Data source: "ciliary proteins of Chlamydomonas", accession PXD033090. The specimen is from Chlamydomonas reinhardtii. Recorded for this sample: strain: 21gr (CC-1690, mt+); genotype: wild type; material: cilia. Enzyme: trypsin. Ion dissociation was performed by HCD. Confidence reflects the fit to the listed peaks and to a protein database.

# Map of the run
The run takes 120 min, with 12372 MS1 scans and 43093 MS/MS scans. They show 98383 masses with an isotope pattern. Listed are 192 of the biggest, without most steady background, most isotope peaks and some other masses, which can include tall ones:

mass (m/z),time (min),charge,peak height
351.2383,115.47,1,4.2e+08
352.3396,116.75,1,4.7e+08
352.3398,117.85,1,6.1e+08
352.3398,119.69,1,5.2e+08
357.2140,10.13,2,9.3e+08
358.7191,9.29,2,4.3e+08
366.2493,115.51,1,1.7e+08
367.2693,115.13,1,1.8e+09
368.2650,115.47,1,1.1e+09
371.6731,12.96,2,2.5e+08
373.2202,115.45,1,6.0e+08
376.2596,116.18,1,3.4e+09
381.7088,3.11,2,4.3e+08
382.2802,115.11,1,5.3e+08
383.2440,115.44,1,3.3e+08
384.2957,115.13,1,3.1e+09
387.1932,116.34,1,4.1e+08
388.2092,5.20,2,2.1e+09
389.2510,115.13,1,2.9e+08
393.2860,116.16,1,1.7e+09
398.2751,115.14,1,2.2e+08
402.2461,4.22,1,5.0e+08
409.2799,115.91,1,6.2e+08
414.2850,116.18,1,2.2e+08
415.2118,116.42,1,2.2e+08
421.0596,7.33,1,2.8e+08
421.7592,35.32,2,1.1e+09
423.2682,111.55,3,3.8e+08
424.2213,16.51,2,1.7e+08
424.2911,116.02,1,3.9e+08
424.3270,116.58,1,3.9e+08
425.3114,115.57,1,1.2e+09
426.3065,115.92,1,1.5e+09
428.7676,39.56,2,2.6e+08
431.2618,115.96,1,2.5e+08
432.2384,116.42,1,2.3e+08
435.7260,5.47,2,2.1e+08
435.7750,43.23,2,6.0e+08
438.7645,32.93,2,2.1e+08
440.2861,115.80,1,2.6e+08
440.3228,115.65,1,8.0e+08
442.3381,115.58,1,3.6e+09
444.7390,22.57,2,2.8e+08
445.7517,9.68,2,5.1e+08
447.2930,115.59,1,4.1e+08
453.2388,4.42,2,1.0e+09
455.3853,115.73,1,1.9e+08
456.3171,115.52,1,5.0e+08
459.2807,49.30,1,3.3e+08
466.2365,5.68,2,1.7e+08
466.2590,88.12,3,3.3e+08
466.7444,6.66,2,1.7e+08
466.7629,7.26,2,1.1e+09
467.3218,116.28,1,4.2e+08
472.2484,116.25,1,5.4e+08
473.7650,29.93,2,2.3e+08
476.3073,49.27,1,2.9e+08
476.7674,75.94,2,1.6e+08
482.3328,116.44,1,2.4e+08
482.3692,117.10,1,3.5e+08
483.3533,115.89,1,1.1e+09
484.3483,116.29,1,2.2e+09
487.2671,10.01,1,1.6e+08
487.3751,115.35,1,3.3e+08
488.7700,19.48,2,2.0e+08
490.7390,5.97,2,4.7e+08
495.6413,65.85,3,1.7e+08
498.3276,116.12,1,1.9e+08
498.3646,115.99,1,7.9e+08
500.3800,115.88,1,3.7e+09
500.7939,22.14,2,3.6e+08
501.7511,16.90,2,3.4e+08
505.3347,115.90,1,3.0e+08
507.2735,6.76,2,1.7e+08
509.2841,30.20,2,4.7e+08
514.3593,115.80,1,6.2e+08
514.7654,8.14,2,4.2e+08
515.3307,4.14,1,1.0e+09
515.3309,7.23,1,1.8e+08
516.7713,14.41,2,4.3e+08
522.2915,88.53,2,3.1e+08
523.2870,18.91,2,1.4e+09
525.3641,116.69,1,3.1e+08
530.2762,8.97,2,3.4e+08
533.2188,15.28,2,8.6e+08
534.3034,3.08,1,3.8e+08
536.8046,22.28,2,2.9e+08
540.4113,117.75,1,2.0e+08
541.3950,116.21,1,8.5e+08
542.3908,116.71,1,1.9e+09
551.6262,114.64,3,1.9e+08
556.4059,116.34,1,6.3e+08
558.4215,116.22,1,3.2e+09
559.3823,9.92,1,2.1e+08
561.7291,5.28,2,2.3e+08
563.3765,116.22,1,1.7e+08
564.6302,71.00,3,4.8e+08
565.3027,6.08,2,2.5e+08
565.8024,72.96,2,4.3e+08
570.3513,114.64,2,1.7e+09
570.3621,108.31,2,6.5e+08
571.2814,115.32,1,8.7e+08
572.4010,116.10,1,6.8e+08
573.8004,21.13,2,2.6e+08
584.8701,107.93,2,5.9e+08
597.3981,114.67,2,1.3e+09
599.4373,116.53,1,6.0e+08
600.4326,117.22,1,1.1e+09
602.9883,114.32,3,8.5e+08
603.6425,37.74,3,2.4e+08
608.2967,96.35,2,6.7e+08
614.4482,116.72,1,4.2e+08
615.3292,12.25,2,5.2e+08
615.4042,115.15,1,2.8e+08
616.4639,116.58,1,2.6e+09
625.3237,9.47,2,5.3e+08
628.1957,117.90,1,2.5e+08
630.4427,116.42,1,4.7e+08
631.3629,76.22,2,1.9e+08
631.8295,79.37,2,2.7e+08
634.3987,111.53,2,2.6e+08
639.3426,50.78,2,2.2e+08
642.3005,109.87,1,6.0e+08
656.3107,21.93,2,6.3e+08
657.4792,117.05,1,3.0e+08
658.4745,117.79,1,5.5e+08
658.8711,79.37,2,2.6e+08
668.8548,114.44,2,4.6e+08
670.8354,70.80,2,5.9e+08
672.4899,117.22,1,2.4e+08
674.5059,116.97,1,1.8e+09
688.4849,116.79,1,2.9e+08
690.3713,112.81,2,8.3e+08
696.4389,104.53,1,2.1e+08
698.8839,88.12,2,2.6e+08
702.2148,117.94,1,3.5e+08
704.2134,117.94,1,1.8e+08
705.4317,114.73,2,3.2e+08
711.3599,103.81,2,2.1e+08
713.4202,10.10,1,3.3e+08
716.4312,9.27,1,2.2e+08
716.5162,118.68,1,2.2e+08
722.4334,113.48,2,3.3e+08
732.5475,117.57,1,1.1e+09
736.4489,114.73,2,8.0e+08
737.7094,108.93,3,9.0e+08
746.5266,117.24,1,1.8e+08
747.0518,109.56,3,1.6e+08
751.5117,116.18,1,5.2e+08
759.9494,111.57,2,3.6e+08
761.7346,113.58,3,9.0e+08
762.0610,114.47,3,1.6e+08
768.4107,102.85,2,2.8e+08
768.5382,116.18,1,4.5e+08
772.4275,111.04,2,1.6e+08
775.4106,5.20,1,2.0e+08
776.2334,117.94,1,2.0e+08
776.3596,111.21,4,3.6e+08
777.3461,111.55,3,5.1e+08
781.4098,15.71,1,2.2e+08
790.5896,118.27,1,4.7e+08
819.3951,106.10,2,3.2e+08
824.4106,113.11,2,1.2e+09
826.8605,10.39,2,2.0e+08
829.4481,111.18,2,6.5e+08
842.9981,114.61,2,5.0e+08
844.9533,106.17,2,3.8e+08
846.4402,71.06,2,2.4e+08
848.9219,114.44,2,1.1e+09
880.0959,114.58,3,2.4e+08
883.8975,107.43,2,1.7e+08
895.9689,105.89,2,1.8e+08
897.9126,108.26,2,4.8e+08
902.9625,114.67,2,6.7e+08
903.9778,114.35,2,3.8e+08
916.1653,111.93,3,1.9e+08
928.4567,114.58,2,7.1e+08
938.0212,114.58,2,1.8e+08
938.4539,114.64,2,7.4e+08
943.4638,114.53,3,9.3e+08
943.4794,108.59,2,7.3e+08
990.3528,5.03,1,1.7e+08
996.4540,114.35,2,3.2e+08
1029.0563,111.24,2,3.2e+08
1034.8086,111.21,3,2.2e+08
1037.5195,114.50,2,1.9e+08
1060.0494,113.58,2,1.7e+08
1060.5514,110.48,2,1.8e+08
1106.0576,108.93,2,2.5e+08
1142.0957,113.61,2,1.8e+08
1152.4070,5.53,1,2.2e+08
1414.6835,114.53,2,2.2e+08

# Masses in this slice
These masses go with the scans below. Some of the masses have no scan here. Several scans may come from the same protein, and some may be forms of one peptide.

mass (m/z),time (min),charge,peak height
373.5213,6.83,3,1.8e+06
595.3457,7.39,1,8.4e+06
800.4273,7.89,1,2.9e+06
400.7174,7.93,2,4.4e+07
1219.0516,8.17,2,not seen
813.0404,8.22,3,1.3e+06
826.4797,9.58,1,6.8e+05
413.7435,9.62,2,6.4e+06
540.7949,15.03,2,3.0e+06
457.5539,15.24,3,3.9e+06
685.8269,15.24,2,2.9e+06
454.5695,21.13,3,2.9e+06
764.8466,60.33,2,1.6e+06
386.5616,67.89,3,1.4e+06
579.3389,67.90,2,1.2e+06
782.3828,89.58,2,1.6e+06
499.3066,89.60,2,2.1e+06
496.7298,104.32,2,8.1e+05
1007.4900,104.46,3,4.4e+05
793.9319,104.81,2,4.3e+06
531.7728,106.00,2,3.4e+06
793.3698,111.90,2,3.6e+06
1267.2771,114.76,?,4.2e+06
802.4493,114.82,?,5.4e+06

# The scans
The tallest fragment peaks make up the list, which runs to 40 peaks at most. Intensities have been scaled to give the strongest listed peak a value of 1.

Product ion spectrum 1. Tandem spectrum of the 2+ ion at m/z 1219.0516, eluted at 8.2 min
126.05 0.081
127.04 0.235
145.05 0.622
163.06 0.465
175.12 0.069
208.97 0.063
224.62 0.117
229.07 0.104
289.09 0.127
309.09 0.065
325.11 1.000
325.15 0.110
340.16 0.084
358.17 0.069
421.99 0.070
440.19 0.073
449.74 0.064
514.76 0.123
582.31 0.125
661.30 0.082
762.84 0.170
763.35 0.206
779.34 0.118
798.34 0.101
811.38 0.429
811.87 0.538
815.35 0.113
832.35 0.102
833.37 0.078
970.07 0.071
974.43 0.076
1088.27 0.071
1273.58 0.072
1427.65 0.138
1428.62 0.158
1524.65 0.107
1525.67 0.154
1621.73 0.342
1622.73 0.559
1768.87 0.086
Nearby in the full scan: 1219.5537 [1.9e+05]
Fragment assignments:
- 1622.73: y21 13C
- 811.38: y21++
- 1621.73: y21
- 762.84: y20++
- 1427.65: y19
- 815.35: b12
- 832.35: y10
- 340.16: b5-H2O
- 661.30: y7
- 974.43: y12
- 1273.58: y17
- 358.17: b5
- 175.12: y1
Suggested sequence: ATGGAAGGSGGAPPPGGGGGAAAGGGGGGNSNR picked at isotope +1
How sure: 90%
From: Flagellar associated protein (CHLRE_12g536600v5, A0A2K3D574)

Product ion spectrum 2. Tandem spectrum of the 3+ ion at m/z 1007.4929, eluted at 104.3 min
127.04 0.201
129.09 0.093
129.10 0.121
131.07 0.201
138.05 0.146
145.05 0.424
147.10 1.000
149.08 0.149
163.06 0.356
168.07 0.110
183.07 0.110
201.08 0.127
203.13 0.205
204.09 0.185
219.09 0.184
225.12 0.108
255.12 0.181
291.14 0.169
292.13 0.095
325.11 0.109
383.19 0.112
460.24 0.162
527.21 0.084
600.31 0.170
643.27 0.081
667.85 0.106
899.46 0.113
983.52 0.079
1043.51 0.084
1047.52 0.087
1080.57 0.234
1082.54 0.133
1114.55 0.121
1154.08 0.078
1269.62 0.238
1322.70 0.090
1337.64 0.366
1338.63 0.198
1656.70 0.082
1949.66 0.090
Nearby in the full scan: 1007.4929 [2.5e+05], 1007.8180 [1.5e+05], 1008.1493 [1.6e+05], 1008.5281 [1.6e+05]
Fragment assignments:
- 1080.57: y11
- 600.31: y5
- 1082.54: y25++
- 1322.70: y14
- 643.27: b8
- 983.52: y10
Suggested sequence: DGDAAAAAAAAAAAGGDEGGGVGGKPAAGALPEAQR picked at isotope +1
How sure: 60%
From: Flagellar associated protein (CHLRE_12g536600v5, A0A2K3D574), if the peptide is right

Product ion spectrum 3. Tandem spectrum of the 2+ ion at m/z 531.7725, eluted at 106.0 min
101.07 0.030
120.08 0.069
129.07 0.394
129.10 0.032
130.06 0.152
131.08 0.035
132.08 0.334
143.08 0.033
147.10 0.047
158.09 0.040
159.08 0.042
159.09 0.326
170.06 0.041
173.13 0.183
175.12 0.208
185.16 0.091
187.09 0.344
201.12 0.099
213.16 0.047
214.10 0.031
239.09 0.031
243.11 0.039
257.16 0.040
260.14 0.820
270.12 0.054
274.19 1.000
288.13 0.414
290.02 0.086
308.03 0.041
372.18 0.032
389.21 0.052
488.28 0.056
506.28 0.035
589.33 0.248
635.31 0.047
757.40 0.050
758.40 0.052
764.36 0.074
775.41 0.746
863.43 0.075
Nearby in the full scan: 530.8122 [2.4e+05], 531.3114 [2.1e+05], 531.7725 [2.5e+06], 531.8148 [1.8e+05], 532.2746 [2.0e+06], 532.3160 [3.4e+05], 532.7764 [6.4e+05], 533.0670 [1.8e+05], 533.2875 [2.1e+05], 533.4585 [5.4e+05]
Fragment assignments:
- 274.19: y2
- 260.14: a2
- 775.41: y6
- 288.13: b2
- 159.09: W immonium
- 589.33: y5
- 175.12: y1
- 173.13: int(TV-CO)
- 201.12: int(TV)
- 488.28: y4
- 270.12: b2-H2O
- 389.21: y3
- 757.40: y6-H2O
- 257.16: y2-NH3
- 158.09: y1-NH3
- 372.18: y3-NH3
Suggested sequence: TWWTVDVR
How sure: 99%
From: Flagellar associated protein (CHLRE_12g536600v5, A0A2K3D574)

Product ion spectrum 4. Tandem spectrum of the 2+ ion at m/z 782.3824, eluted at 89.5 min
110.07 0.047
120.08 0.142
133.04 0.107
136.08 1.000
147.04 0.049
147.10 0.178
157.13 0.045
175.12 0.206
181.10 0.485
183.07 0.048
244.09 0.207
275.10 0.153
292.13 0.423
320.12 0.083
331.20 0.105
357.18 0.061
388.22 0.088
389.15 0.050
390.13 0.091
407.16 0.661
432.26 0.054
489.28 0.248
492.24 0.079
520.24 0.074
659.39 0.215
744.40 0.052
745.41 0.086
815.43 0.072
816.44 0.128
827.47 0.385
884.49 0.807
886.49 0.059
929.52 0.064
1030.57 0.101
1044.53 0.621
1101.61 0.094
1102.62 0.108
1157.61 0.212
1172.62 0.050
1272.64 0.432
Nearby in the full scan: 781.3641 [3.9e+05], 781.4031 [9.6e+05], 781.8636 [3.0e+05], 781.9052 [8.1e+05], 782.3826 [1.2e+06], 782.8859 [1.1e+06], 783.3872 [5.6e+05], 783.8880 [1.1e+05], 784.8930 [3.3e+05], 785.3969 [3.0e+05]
Fragment assignments:
- 136.08: Y immonium
- 884.49: y10
- 407.16: b3
- 1044.53: y11
- 1272.64: y13
- 292.13: b2
- 827.47: y9
- 489.28: y5
- 659.39: y7
- 1157.61: y12
- 244.09: int(QD)
- 175.12: y1
- 275.10: b2-NH3
- 133.04: C(cam) immonium
- 390.13: b3-NH3
- 492.24: a4
- 520.24: b4
- 357.18: int(QDL)
- 432.26: y4
- 389.15: b3-H2O
Suggested sequence: YQDLC[Carbamidomethyl]GPAGLGGSLR
How sure: 99%
From: Flagellar associated protein (CHLRE_12g536600v5, A0A2K3D574)

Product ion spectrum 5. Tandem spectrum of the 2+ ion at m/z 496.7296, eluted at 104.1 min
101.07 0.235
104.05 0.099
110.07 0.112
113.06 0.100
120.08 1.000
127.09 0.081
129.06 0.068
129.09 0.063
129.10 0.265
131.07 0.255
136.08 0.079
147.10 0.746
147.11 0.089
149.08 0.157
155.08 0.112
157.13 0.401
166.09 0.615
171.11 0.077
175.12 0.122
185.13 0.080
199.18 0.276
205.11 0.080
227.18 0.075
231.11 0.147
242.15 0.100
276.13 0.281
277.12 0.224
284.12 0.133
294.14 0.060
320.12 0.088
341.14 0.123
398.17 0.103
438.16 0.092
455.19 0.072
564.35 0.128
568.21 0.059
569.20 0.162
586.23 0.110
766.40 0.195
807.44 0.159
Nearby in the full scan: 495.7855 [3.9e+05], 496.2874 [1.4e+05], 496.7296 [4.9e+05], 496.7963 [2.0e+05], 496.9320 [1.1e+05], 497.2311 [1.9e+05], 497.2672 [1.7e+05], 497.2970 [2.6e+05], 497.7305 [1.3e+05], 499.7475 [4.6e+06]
Fragment assignments:
- 120.08: F immonium
- 166.09: y1
- 276.13: y2-H2O
- 101.07: Q immonium
- 277.12: y2-NH3
- 569.20: b6-NH3
- 284.12: int(PGE)
- 341.14: b4
- 155.08: b2
- 586.23: b6
- 398.17: int(PGEN)
- 104.05: M immonium
- 438.16: b5-NH3
- 127.09: a2
- 455.19: b5
- 294.14: y2
- 568.21: b6-H2O
Suggested sequence: GPGENMIQF
How sure: 99%
From: Flagellar associated protein (CHLRE_12g536600v5, A0A2K3D574)

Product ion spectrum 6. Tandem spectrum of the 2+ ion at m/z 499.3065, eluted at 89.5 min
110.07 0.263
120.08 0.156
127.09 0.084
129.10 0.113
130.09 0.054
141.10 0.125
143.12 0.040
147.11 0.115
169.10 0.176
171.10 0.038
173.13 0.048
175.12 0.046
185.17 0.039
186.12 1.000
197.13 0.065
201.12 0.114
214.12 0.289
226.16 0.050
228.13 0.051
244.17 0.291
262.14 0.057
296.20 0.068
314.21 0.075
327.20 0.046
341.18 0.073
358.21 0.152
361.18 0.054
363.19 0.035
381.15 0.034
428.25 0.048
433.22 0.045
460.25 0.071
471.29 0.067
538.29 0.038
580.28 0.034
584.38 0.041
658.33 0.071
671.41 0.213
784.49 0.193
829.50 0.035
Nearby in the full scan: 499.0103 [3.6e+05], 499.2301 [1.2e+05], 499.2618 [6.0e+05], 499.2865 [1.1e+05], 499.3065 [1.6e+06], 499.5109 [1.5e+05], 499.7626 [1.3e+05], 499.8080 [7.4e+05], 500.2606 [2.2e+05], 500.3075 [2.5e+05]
Fragment assignments:
- 186.12: a2
- 244.17: y2
- 214.12: b2
- 671.41: y6
- 784.49: y7
- 358.21: y3
- 147.11: y1
- 201.12: int(IS)
- 129.10: y1-H2O
- 314.21: int(ISL)
- 341.18: y3-NH3
- 296.20: int(ISL-H2O)
- 471.29: y4
- 130.09: y1-NH3
- 228.13: int(LN)
- 226.16: y2-H2O
- 428.25: int(SLLN)
- 173.13: int(IS-CO)
- 327.20: b3
- 584.38: y5
Suggested sequence: NVISLLNPK
How sure: 99%
From: Flagellar associated protein (CHLRE_12g536600v5, A0A2K3D574)

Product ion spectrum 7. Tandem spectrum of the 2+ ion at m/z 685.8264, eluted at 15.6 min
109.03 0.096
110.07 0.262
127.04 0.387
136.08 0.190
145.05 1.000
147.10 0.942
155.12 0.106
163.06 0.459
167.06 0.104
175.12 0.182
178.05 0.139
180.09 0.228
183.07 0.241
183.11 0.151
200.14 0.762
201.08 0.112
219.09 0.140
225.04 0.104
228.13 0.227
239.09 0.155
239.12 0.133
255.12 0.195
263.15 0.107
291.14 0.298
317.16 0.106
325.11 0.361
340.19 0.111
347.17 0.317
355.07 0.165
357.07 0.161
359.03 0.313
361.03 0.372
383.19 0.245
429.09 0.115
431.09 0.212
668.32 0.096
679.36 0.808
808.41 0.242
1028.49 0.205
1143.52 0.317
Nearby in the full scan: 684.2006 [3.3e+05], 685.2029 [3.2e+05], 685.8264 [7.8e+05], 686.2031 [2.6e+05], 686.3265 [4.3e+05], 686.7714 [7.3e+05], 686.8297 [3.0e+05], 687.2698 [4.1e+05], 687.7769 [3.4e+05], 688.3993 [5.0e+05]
Fragment assignments:
- 679.36: y7
- 200.14: a2
- 1143.52: y11
- 110.07: H immonium
- 808.41: y8
- 228.13: b2
- 1028.49: y10
- 136.08: Y immonium
- 175.12: y1
- 340.19: y7++
Suggested sequence: NLDGYEPGHAAAR
How sure: 90%
From: Flagellar associated protein (CHLRE_12g536600v5, A0A2K3D574)

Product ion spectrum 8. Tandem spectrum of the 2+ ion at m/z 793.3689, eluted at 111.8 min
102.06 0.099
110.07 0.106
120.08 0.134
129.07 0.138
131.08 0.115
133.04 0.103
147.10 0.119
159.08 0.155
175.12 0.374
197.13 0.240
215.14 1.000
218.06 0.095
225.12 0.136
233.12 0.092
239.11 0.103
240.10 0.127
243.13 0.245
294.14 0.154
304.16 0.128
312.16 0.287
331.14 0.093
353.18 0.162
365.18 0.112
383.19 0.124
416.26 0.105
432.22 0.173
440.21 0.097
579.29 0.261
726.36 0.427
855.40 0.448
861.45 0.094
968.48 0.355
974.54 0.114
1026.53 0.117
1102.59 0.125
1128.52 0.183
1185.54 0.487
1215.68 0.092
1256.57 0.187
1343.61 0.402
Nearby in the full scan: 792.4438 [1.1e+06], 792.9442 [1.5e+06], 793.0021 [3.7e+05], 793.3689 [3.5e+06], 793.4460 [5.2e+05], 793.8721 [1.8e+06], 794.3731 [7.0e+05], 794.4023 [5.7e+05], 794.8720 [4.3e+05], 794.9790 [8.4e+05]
Fragment assignments:
- 215.14: a2
- 1185.54: y9
- 855.40: y6
- 726.36: y5
- 1343.61: y11
- 175.12: y1
- 968.48: y7
- 312.16: b3-H2O
- 579.29: y4
- 243.13: b2
- 1256.57: y10
- 1128.52: y8
- 432.22: y3
- 159.08: int(SA)
- 129.07: int(AG)
- 225.12: b2-H2O
- 120.08: F immonium
- 304.16: y2
- 383.19: b4-H2O
- 131.08: int(SA-CO)
- 133.04: C(cam) immonium
- 102.06: a1
- 440.21: b5-H2O
- 218.06: int(GC[Carbamidomethyl])
Suggested sequence: EISAGC[Carbamidomethyl]LEFFQER
How sure: 99%
From: Flagellar associated protein (CHLRE_12g536600v5, A0A2K3D574)

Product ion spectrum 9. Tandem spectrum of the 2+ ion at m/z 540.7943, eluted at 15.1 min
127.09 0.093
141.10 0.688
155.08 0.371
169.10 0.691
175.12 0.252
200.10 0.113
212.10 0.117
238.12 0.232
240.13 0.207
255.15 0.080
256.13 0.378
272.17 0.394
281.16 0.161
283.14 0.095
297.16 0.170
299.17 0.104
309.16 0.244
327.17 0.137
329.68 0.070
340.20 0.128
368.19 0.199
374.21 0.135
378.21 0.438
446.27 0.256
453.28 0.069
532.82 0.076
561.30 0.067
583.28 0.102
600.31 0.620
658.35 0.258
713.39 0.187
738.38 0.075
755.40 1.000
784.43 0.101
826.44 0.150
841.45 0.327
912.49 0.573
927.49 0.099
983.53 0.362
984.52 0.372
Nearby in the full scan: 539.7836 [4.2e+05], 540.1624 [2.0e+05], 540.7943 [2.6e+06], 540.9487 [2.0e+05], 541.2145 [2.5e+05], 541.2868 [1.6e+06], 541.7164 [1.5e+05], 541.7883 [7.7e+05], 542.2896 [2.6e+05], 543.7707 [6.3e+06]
Fragment assignments:
- 169.10: b2
- 141.10: a2
- 600.31: y5
- 912.49: y9
- 983.53: y10
- 841.45: y8
- 175.12: y1
- 240.13: b3
- 368.19: b5
- 713.39: y6
- 297.16: b4
- 374.21: y3
- 340.20: a5
- 200.10: int(AQ)
- 583.28: y5-NH3
- 784.43: y7
Suggested sequence: PAAGALPEAQR
How sure: 99%
From: Flagellar associated protein (CHLRE_12g536600v5, A0A2K3D574)

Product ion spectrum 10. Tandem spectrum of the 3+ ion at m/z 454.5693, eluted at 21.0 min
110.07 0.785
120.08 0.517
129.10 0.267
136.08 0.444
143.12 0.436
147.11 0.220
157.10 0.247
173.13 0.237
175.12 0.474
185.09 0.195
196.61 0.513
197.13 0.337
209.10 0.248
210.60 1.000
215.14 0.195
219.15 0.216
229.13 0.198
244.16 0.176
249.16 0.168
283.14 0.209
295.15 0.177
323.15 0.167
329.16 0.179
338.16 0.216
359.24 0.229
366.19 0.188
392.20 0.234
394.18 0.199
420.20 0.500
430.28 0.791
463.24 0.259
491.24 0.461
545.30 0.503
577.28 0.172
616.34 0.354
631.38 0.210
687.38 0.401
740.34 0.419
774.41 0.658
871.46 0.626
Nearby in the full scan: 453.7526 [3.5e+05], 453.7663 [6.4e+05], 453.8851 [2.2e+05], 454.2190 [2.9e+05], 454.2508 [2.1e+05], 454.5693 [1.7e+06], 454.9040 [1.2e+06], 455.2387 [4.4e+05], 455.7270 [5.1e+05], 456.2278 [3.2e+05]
Fragment assignments:
- 210.60: b5++
- 430.28: y4
- 110.07: H immonium
- 774.41: y8
- 871.46: y9
- 545.30: y5
- 420.20: b5
- 175.12: y1
- 491.24: b6
- 687.38: y7
- 616.34: y6
- 463.24: y10-NH3++
- 209.10: int(AH)
- 157.10: int(PS-CO)
- 392.20: a5
- 359.24: y3
- 338.16: b8++
- 283.14: b4
- 229.13: y2-NH3
- 185.09: int(PS)
- 329.16: b8-H2O++
- 323.15: int(GGAH)
Suggested sequence: PGGAHAPSAADALAR
How sure: 99%
From: Flagellar associated protein (CHLRE_12g536600v5, A0A2K3D574)

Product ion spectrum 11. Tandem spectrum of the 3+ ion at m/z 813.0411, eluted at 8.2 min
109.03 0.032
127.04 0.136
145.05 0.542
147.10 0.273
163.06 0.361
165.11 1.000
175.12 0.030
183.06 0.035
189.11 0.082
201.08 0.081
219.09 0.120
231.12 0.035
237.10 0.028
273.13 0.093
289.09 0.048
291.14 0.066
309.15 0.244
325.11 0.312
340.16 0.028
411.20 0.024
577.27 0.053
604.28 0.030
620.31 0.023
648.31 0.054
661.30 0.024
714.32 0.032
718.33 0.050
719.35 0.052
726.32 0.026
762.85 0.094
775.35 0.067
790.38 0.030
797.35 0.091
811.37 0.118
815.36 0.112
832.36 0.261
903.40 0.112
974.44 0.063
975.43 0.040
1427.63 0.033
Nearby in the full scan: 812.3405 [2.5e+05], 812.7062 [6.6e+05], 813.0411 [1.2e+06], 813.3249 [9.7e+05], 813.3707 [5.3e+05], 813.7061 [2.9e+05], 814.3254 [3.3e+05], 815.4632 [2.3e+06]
Fragment assignments:
- 832.36: y10
- 309.15: int(PPGG)
- 811.37: y21++
- 815.36: b12
- 903.40: y11
- 762.85: y20++
- 797.35: b12-H2O
- 775.35: y9
- 974.44: y12
- 718.33: y8
- 1427.63: y19
- 714.32: y19++
- 604.28: y6
- 175.12: y1
- 340.16: b5-H2O
- 726.32: b11-H2O
- 411.20: b6-H2O
- 661.30: y7
Suggested sequence: ATGGAAGGSGGAPPPGGGGGAAAGGGGGGNSNR picked at isotope +1
How sure: 90%
From: Flagellar associated protein (CHLRE_12g536600v5, A0A2K3D574)

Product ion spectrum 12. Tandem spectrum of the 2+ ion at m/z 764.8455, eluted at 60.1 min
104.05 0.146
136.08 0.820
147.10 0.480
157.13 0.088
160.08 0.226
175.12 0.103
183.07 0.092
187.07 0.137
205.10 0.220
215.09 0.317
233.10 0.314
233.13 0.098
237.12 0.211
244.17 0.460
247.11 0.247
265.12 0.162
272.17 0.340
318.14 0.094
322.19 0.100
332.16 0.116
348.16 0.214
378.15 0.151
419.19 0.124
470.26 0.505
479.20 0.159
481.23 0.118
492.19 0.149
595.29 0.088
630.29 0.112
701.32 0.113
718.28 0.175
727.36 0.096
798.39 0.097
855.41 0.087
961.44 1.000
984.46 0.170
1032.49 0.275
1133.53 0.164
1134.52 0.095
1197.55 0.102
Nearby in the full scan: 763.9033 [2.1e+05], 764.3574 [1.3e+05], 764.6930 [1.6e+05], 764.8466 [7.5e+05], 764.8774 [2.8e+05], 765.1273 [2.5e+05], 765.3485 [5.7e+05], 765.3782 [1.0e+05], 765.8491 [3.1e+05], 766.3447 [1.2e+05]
Fragment assignments:
- 961.44: y8
- 136.08: Y immonium
- 470.26: y4
- 244.17: y2
- 215.09: b2-H2O
- 233.10: b2
- 1032.49: y9
- 247.11: int(TY-H2O)
- 205.10: a2
- 237.12: int(TY-CO)
- 718.28: int(PYAC[Carbamidomethyl]PE)
- 1133.53: y10
- 265.12: int(TY)
- 479.20: b4-H2O
- 378.15: b3-H2O
- 492.19: int(PYAC[Carbamidomethyl])
- 104.05: M immonium
- 481.23: y8++
- 332.16: int(APY)
- 630.29: y5
Suggested sequence: MTYTAPYAC[Carbamidomethyl]PEPK
How sure: 99%
From: Flagellar associated protein (CHLRE_12g536600v5, A0A2K3D574)

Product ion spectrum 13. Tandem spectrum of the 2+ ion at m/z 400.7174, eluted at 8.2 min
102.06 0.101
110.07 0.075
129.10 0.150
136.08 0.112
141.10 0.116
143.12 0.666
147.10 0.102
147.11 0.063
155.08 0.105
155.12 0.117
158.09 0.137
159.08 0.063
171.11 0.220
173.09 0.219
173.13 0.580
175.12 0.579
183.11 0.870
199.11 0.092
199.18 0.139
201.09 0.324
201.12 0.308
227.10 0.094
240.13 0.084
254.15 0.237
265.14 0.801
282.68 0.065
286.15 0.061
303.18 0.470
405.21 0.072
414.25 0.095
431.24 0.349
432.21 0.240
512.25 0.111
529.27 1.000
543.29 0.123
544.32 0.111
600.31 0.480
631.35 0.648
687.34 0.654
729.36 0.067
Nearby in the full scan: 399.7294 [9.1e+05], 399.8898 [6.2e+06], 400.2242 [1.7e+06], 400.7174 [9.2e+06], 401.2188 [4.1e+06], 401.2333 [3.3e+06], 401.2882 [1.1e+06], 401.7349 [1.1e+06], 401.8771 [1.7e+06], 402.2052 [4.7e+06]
Fragment assignments:
- 529.27: y5
- 183.11: b2-H2O
- 265.14: y5++
- 687.34: y7
- 173.13: a2
- 175.12: y1
- 600.31: y6
- 303.18: y3
- 201.12: b2
- 432.21: y4
- 254.15: b3-H2O
- 158.09: y1-NH3
- 512.25: y5-NH3
- 102.06: E immonium
- 227.10: int(PE)
- 199.11: int(PE-CO)
- 159.08: int(SA)
- 286.15: y3-NH3
Suggested sequence: LSAPEGAR
How sure: 95%
From: Flagellar associated protein (CHLRE_12g536600v5, A0A2K3D574)

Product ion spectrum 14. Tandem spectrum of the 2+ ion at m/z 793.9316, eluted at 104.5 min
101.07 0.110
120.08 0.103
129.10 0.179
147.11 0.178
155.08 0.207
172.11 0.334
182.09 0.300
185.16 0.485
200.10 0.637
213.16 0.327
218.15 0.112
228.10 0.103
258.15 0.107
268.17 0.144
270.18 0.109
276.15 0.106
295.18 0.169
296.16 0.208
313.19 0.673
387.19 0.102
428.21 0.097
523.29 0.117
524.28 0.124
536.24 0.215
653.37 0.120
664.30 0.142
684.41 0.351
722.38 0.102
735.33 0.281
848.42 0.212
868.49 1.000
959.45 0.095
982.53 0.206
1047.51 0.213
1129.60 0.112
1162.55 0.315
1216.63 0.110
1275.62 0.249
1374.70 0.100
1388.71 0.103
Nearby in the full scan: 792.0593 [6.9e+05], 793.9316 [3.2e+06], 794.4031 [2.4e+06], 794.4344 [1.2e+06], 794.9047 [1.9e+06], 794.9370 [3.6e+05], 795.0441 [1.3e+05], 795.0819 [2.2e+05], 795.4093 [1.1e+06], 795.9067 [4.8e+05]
Fragment assignments:
- 868.49: y9
- 185.16: a2
- 684.41: y7
- 213.16: b2
- 982.53: y10
- 129.10: y1-H2O
- 147.11: y1
- 218.15: y2
- 1129.60: y11
- 1216.63: y12
- 270.18: b3
- 120.08: F immonium
- 1374.70: y14
Suggested sequence: VLGTSFNPSPANALAK
How sure: 99%
From: Flagellar associated protein (CHLRE_12g536600v5, A0A2K3D574)
Apparently also in the isolation window: QAILDAQLAQMEEK (2+), giving b2 200.10, y2 276.15, b3 313.19, y4 536.24, y5 664.30, y6 735.33, y7 848.42, y9 1047.51, y10 1162.55, y11 1275.62, y12 1388.71

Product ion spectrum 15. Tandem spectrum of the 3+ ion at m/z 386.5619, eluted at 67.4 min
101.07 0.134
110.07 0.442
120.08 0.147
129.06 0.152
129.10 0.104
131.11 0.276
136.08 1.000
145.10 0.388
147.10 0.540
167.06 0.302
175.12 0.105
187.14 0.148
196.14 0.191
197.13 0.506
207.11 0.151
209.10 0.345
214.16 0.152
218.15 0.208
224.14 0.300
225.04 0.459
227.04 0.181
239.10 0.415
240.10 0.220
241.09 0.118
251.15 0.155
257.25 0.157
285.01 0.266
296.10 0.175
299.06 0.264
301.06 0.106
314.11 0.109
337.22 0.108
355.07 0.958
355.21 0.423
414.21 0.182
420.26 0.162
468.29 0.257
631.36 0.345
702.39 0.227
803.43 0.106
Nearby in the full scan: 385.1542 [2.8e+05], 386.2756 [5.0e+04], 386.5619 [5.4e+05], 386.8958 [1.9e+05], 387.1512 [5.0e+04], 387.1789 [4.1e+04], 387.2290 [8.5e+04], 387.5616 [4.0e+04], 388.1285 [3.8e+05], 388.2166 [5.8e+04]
Fragment assignments:
- 136.08: Y immonium
- 110.07: H immonium
- 355.21: y3
- 631.36: y5
- 224.14: b2-H2O
- 468.29: y4
- 702.39: y6
- 218.15: y2
- 414.21: int(YLH)
- 214.16: a2
- 101.07: a1
- 337.22: b3-H2O
- 803.43: y7
- 129.10: y1-H2O
Suggested sequence: QLLTAYLHAK
How sure: 99%
From: Flagellar associated protein (CHLRE_12g536600v5, A0A2K3D574)

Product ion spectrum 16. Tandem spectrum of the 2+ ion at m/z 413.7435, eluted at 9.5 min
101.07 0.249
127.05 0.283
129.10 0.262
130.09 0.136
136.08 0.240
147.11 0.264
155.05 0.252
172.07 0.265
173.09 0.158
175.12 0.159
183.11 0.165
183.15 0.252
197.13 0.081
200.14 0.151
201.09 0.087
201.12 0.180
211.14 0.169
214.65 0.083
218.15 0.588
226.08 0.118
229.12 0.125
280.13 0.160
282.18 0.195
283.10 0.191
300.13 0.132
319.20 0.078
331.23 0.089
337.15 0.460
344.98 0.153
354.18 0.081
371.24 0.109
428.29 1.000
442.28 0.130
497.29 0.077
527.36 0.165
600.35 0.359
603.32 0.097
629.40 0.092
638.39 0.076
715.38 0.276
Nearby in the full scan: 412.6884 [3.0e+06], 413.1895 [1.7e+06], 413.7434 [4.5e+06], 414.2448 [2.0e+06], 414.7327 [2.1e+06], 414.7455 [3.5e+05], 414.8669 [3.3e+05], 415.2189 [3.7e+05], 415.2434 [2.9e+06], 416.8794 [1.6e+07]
Fragment assignments:
- 428.29: y4
- 218.15: y2
- 172.07: b2
- 147.11: y1
- 129.10: y1-H2O
- 183.15: int(PI-CO)
- 155.05: b2-NH3
- 101.07: Q immonium
- 282.18: int(PIA)
- 283.10: b3-NH3
- 201.12: y2-NH3
- 211.14: int(PI)
- 527.36: y5
- 200.14: y2-H2O
- 130.09: y1-NH3
- 300.13: b3
- 331.23: y3
- 214.65: y4++
- 197.13: int(VP)
- 638.39: y6-NH3
Suggested sequence: GNQVPIAK
How sure: 99%
From: Flagellar associated protein (CHLRE_12g536600v5, A0A2K3D574)

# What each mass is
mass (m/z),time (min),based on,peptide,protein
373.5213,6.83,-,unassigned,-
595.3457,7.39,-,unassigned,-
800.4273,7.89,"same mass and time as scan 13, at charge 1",LSAPEGAR,Flagellar associated protein (A0A2K3D574)
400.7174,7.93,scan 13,LSAPEGAR,Flagellar associated protein (A0A2K3D574)
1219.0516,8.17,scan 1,ATGGAAGGSGGAPPPGGGGGAAAGGGGGGNSNR picked at isotope +1,Flagellar associated protein (A0A2K3D574)
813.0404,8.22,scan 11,ATGGAAGGSGGAPPPGGGGGAAAGGGGGGNSNR picked at isotope +1,Flagellar associated protein (A0A2K3D574)
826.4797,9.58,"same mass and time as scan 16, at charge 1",GNQVPIAK,Flagellar associated protein (A0A2K3D574)
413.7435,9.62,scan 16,GNQVPIAK,Flagellar associated protein (A0A2K3D574)
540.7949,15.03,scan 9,PAAGALPEAQR,Flagellar associated protein (A0A2K3D574)
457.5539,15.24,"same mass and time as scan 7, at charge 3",NLDGYEPGHAAAR,Flagellar associated protein (A0A2K3D574)
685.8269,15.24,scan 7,NLDGYEPGHAAAR,Flagellar associated protein (A0A2K3D574)
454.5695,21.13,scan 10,PGGAHAPSAADALAR,Flagellar associated protein (A0A2K3D574)
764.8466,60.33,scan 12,MTYTAPYAC[Carbamidomethyl]PEPK,Flagellar associated protein (A0A2K3D574)
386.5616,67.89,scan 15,QLLTAYLHAK,Flagellar associated protein (A0A2K3D574)
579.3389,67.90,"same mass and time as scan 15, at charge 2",QLLTAYLHAK,Flagellar associated protein (A0A2K3D574)
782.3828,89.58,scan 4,YQDLC[Carbamidomethyl]GPAGLGGSLR,Flagellar associated protein (A0A2K3D574)
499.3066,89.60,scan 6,NVISLLNPK,Flagellar associated protein (A0A2K3D574)
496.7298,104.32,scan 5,GPGENMIQF,Flagellar associated protein (A0A2K3D574)
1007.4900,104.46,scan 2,DGDAAAAAAAAAAAGGDEGGGVGGKPAAGALPEAQR picked at isotope +1 (uncertain),"Flagellar associated protein (A0A2K3D574), if the peptide is right"
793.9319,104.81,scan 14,VLGTSFNPSPANALAK,Flagellar associated protein (A0A2K3D574)
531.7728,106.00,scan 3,TWWTVDVR,Flagellar associated protein (A0A2K3D574)
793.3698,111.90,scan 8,EISAGC[Carbamidomethyl]LEFFQER,Flagellar associated protein (A0A2K3D574)
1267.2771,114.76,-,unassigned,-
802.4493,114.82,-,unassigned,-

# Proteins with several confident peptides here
- Scans 1, 3, 4, 5, 6, 7, 8, 9, 10, 11, 12, 13, 14, 15 and 16: 14 peptides of Flagellar associated protein (CHLRE_12g536600v5, A0A2K3D574). These scans cover residues 154-163, 298-308, 348-360, 390-407, 696-711, 1014-1021, 1024-1031, 1110-1122, 1186-1198, 1228-1275, 1319-1326 and 1355-1369 of its 2520 residues. Scan 2 may belong here too.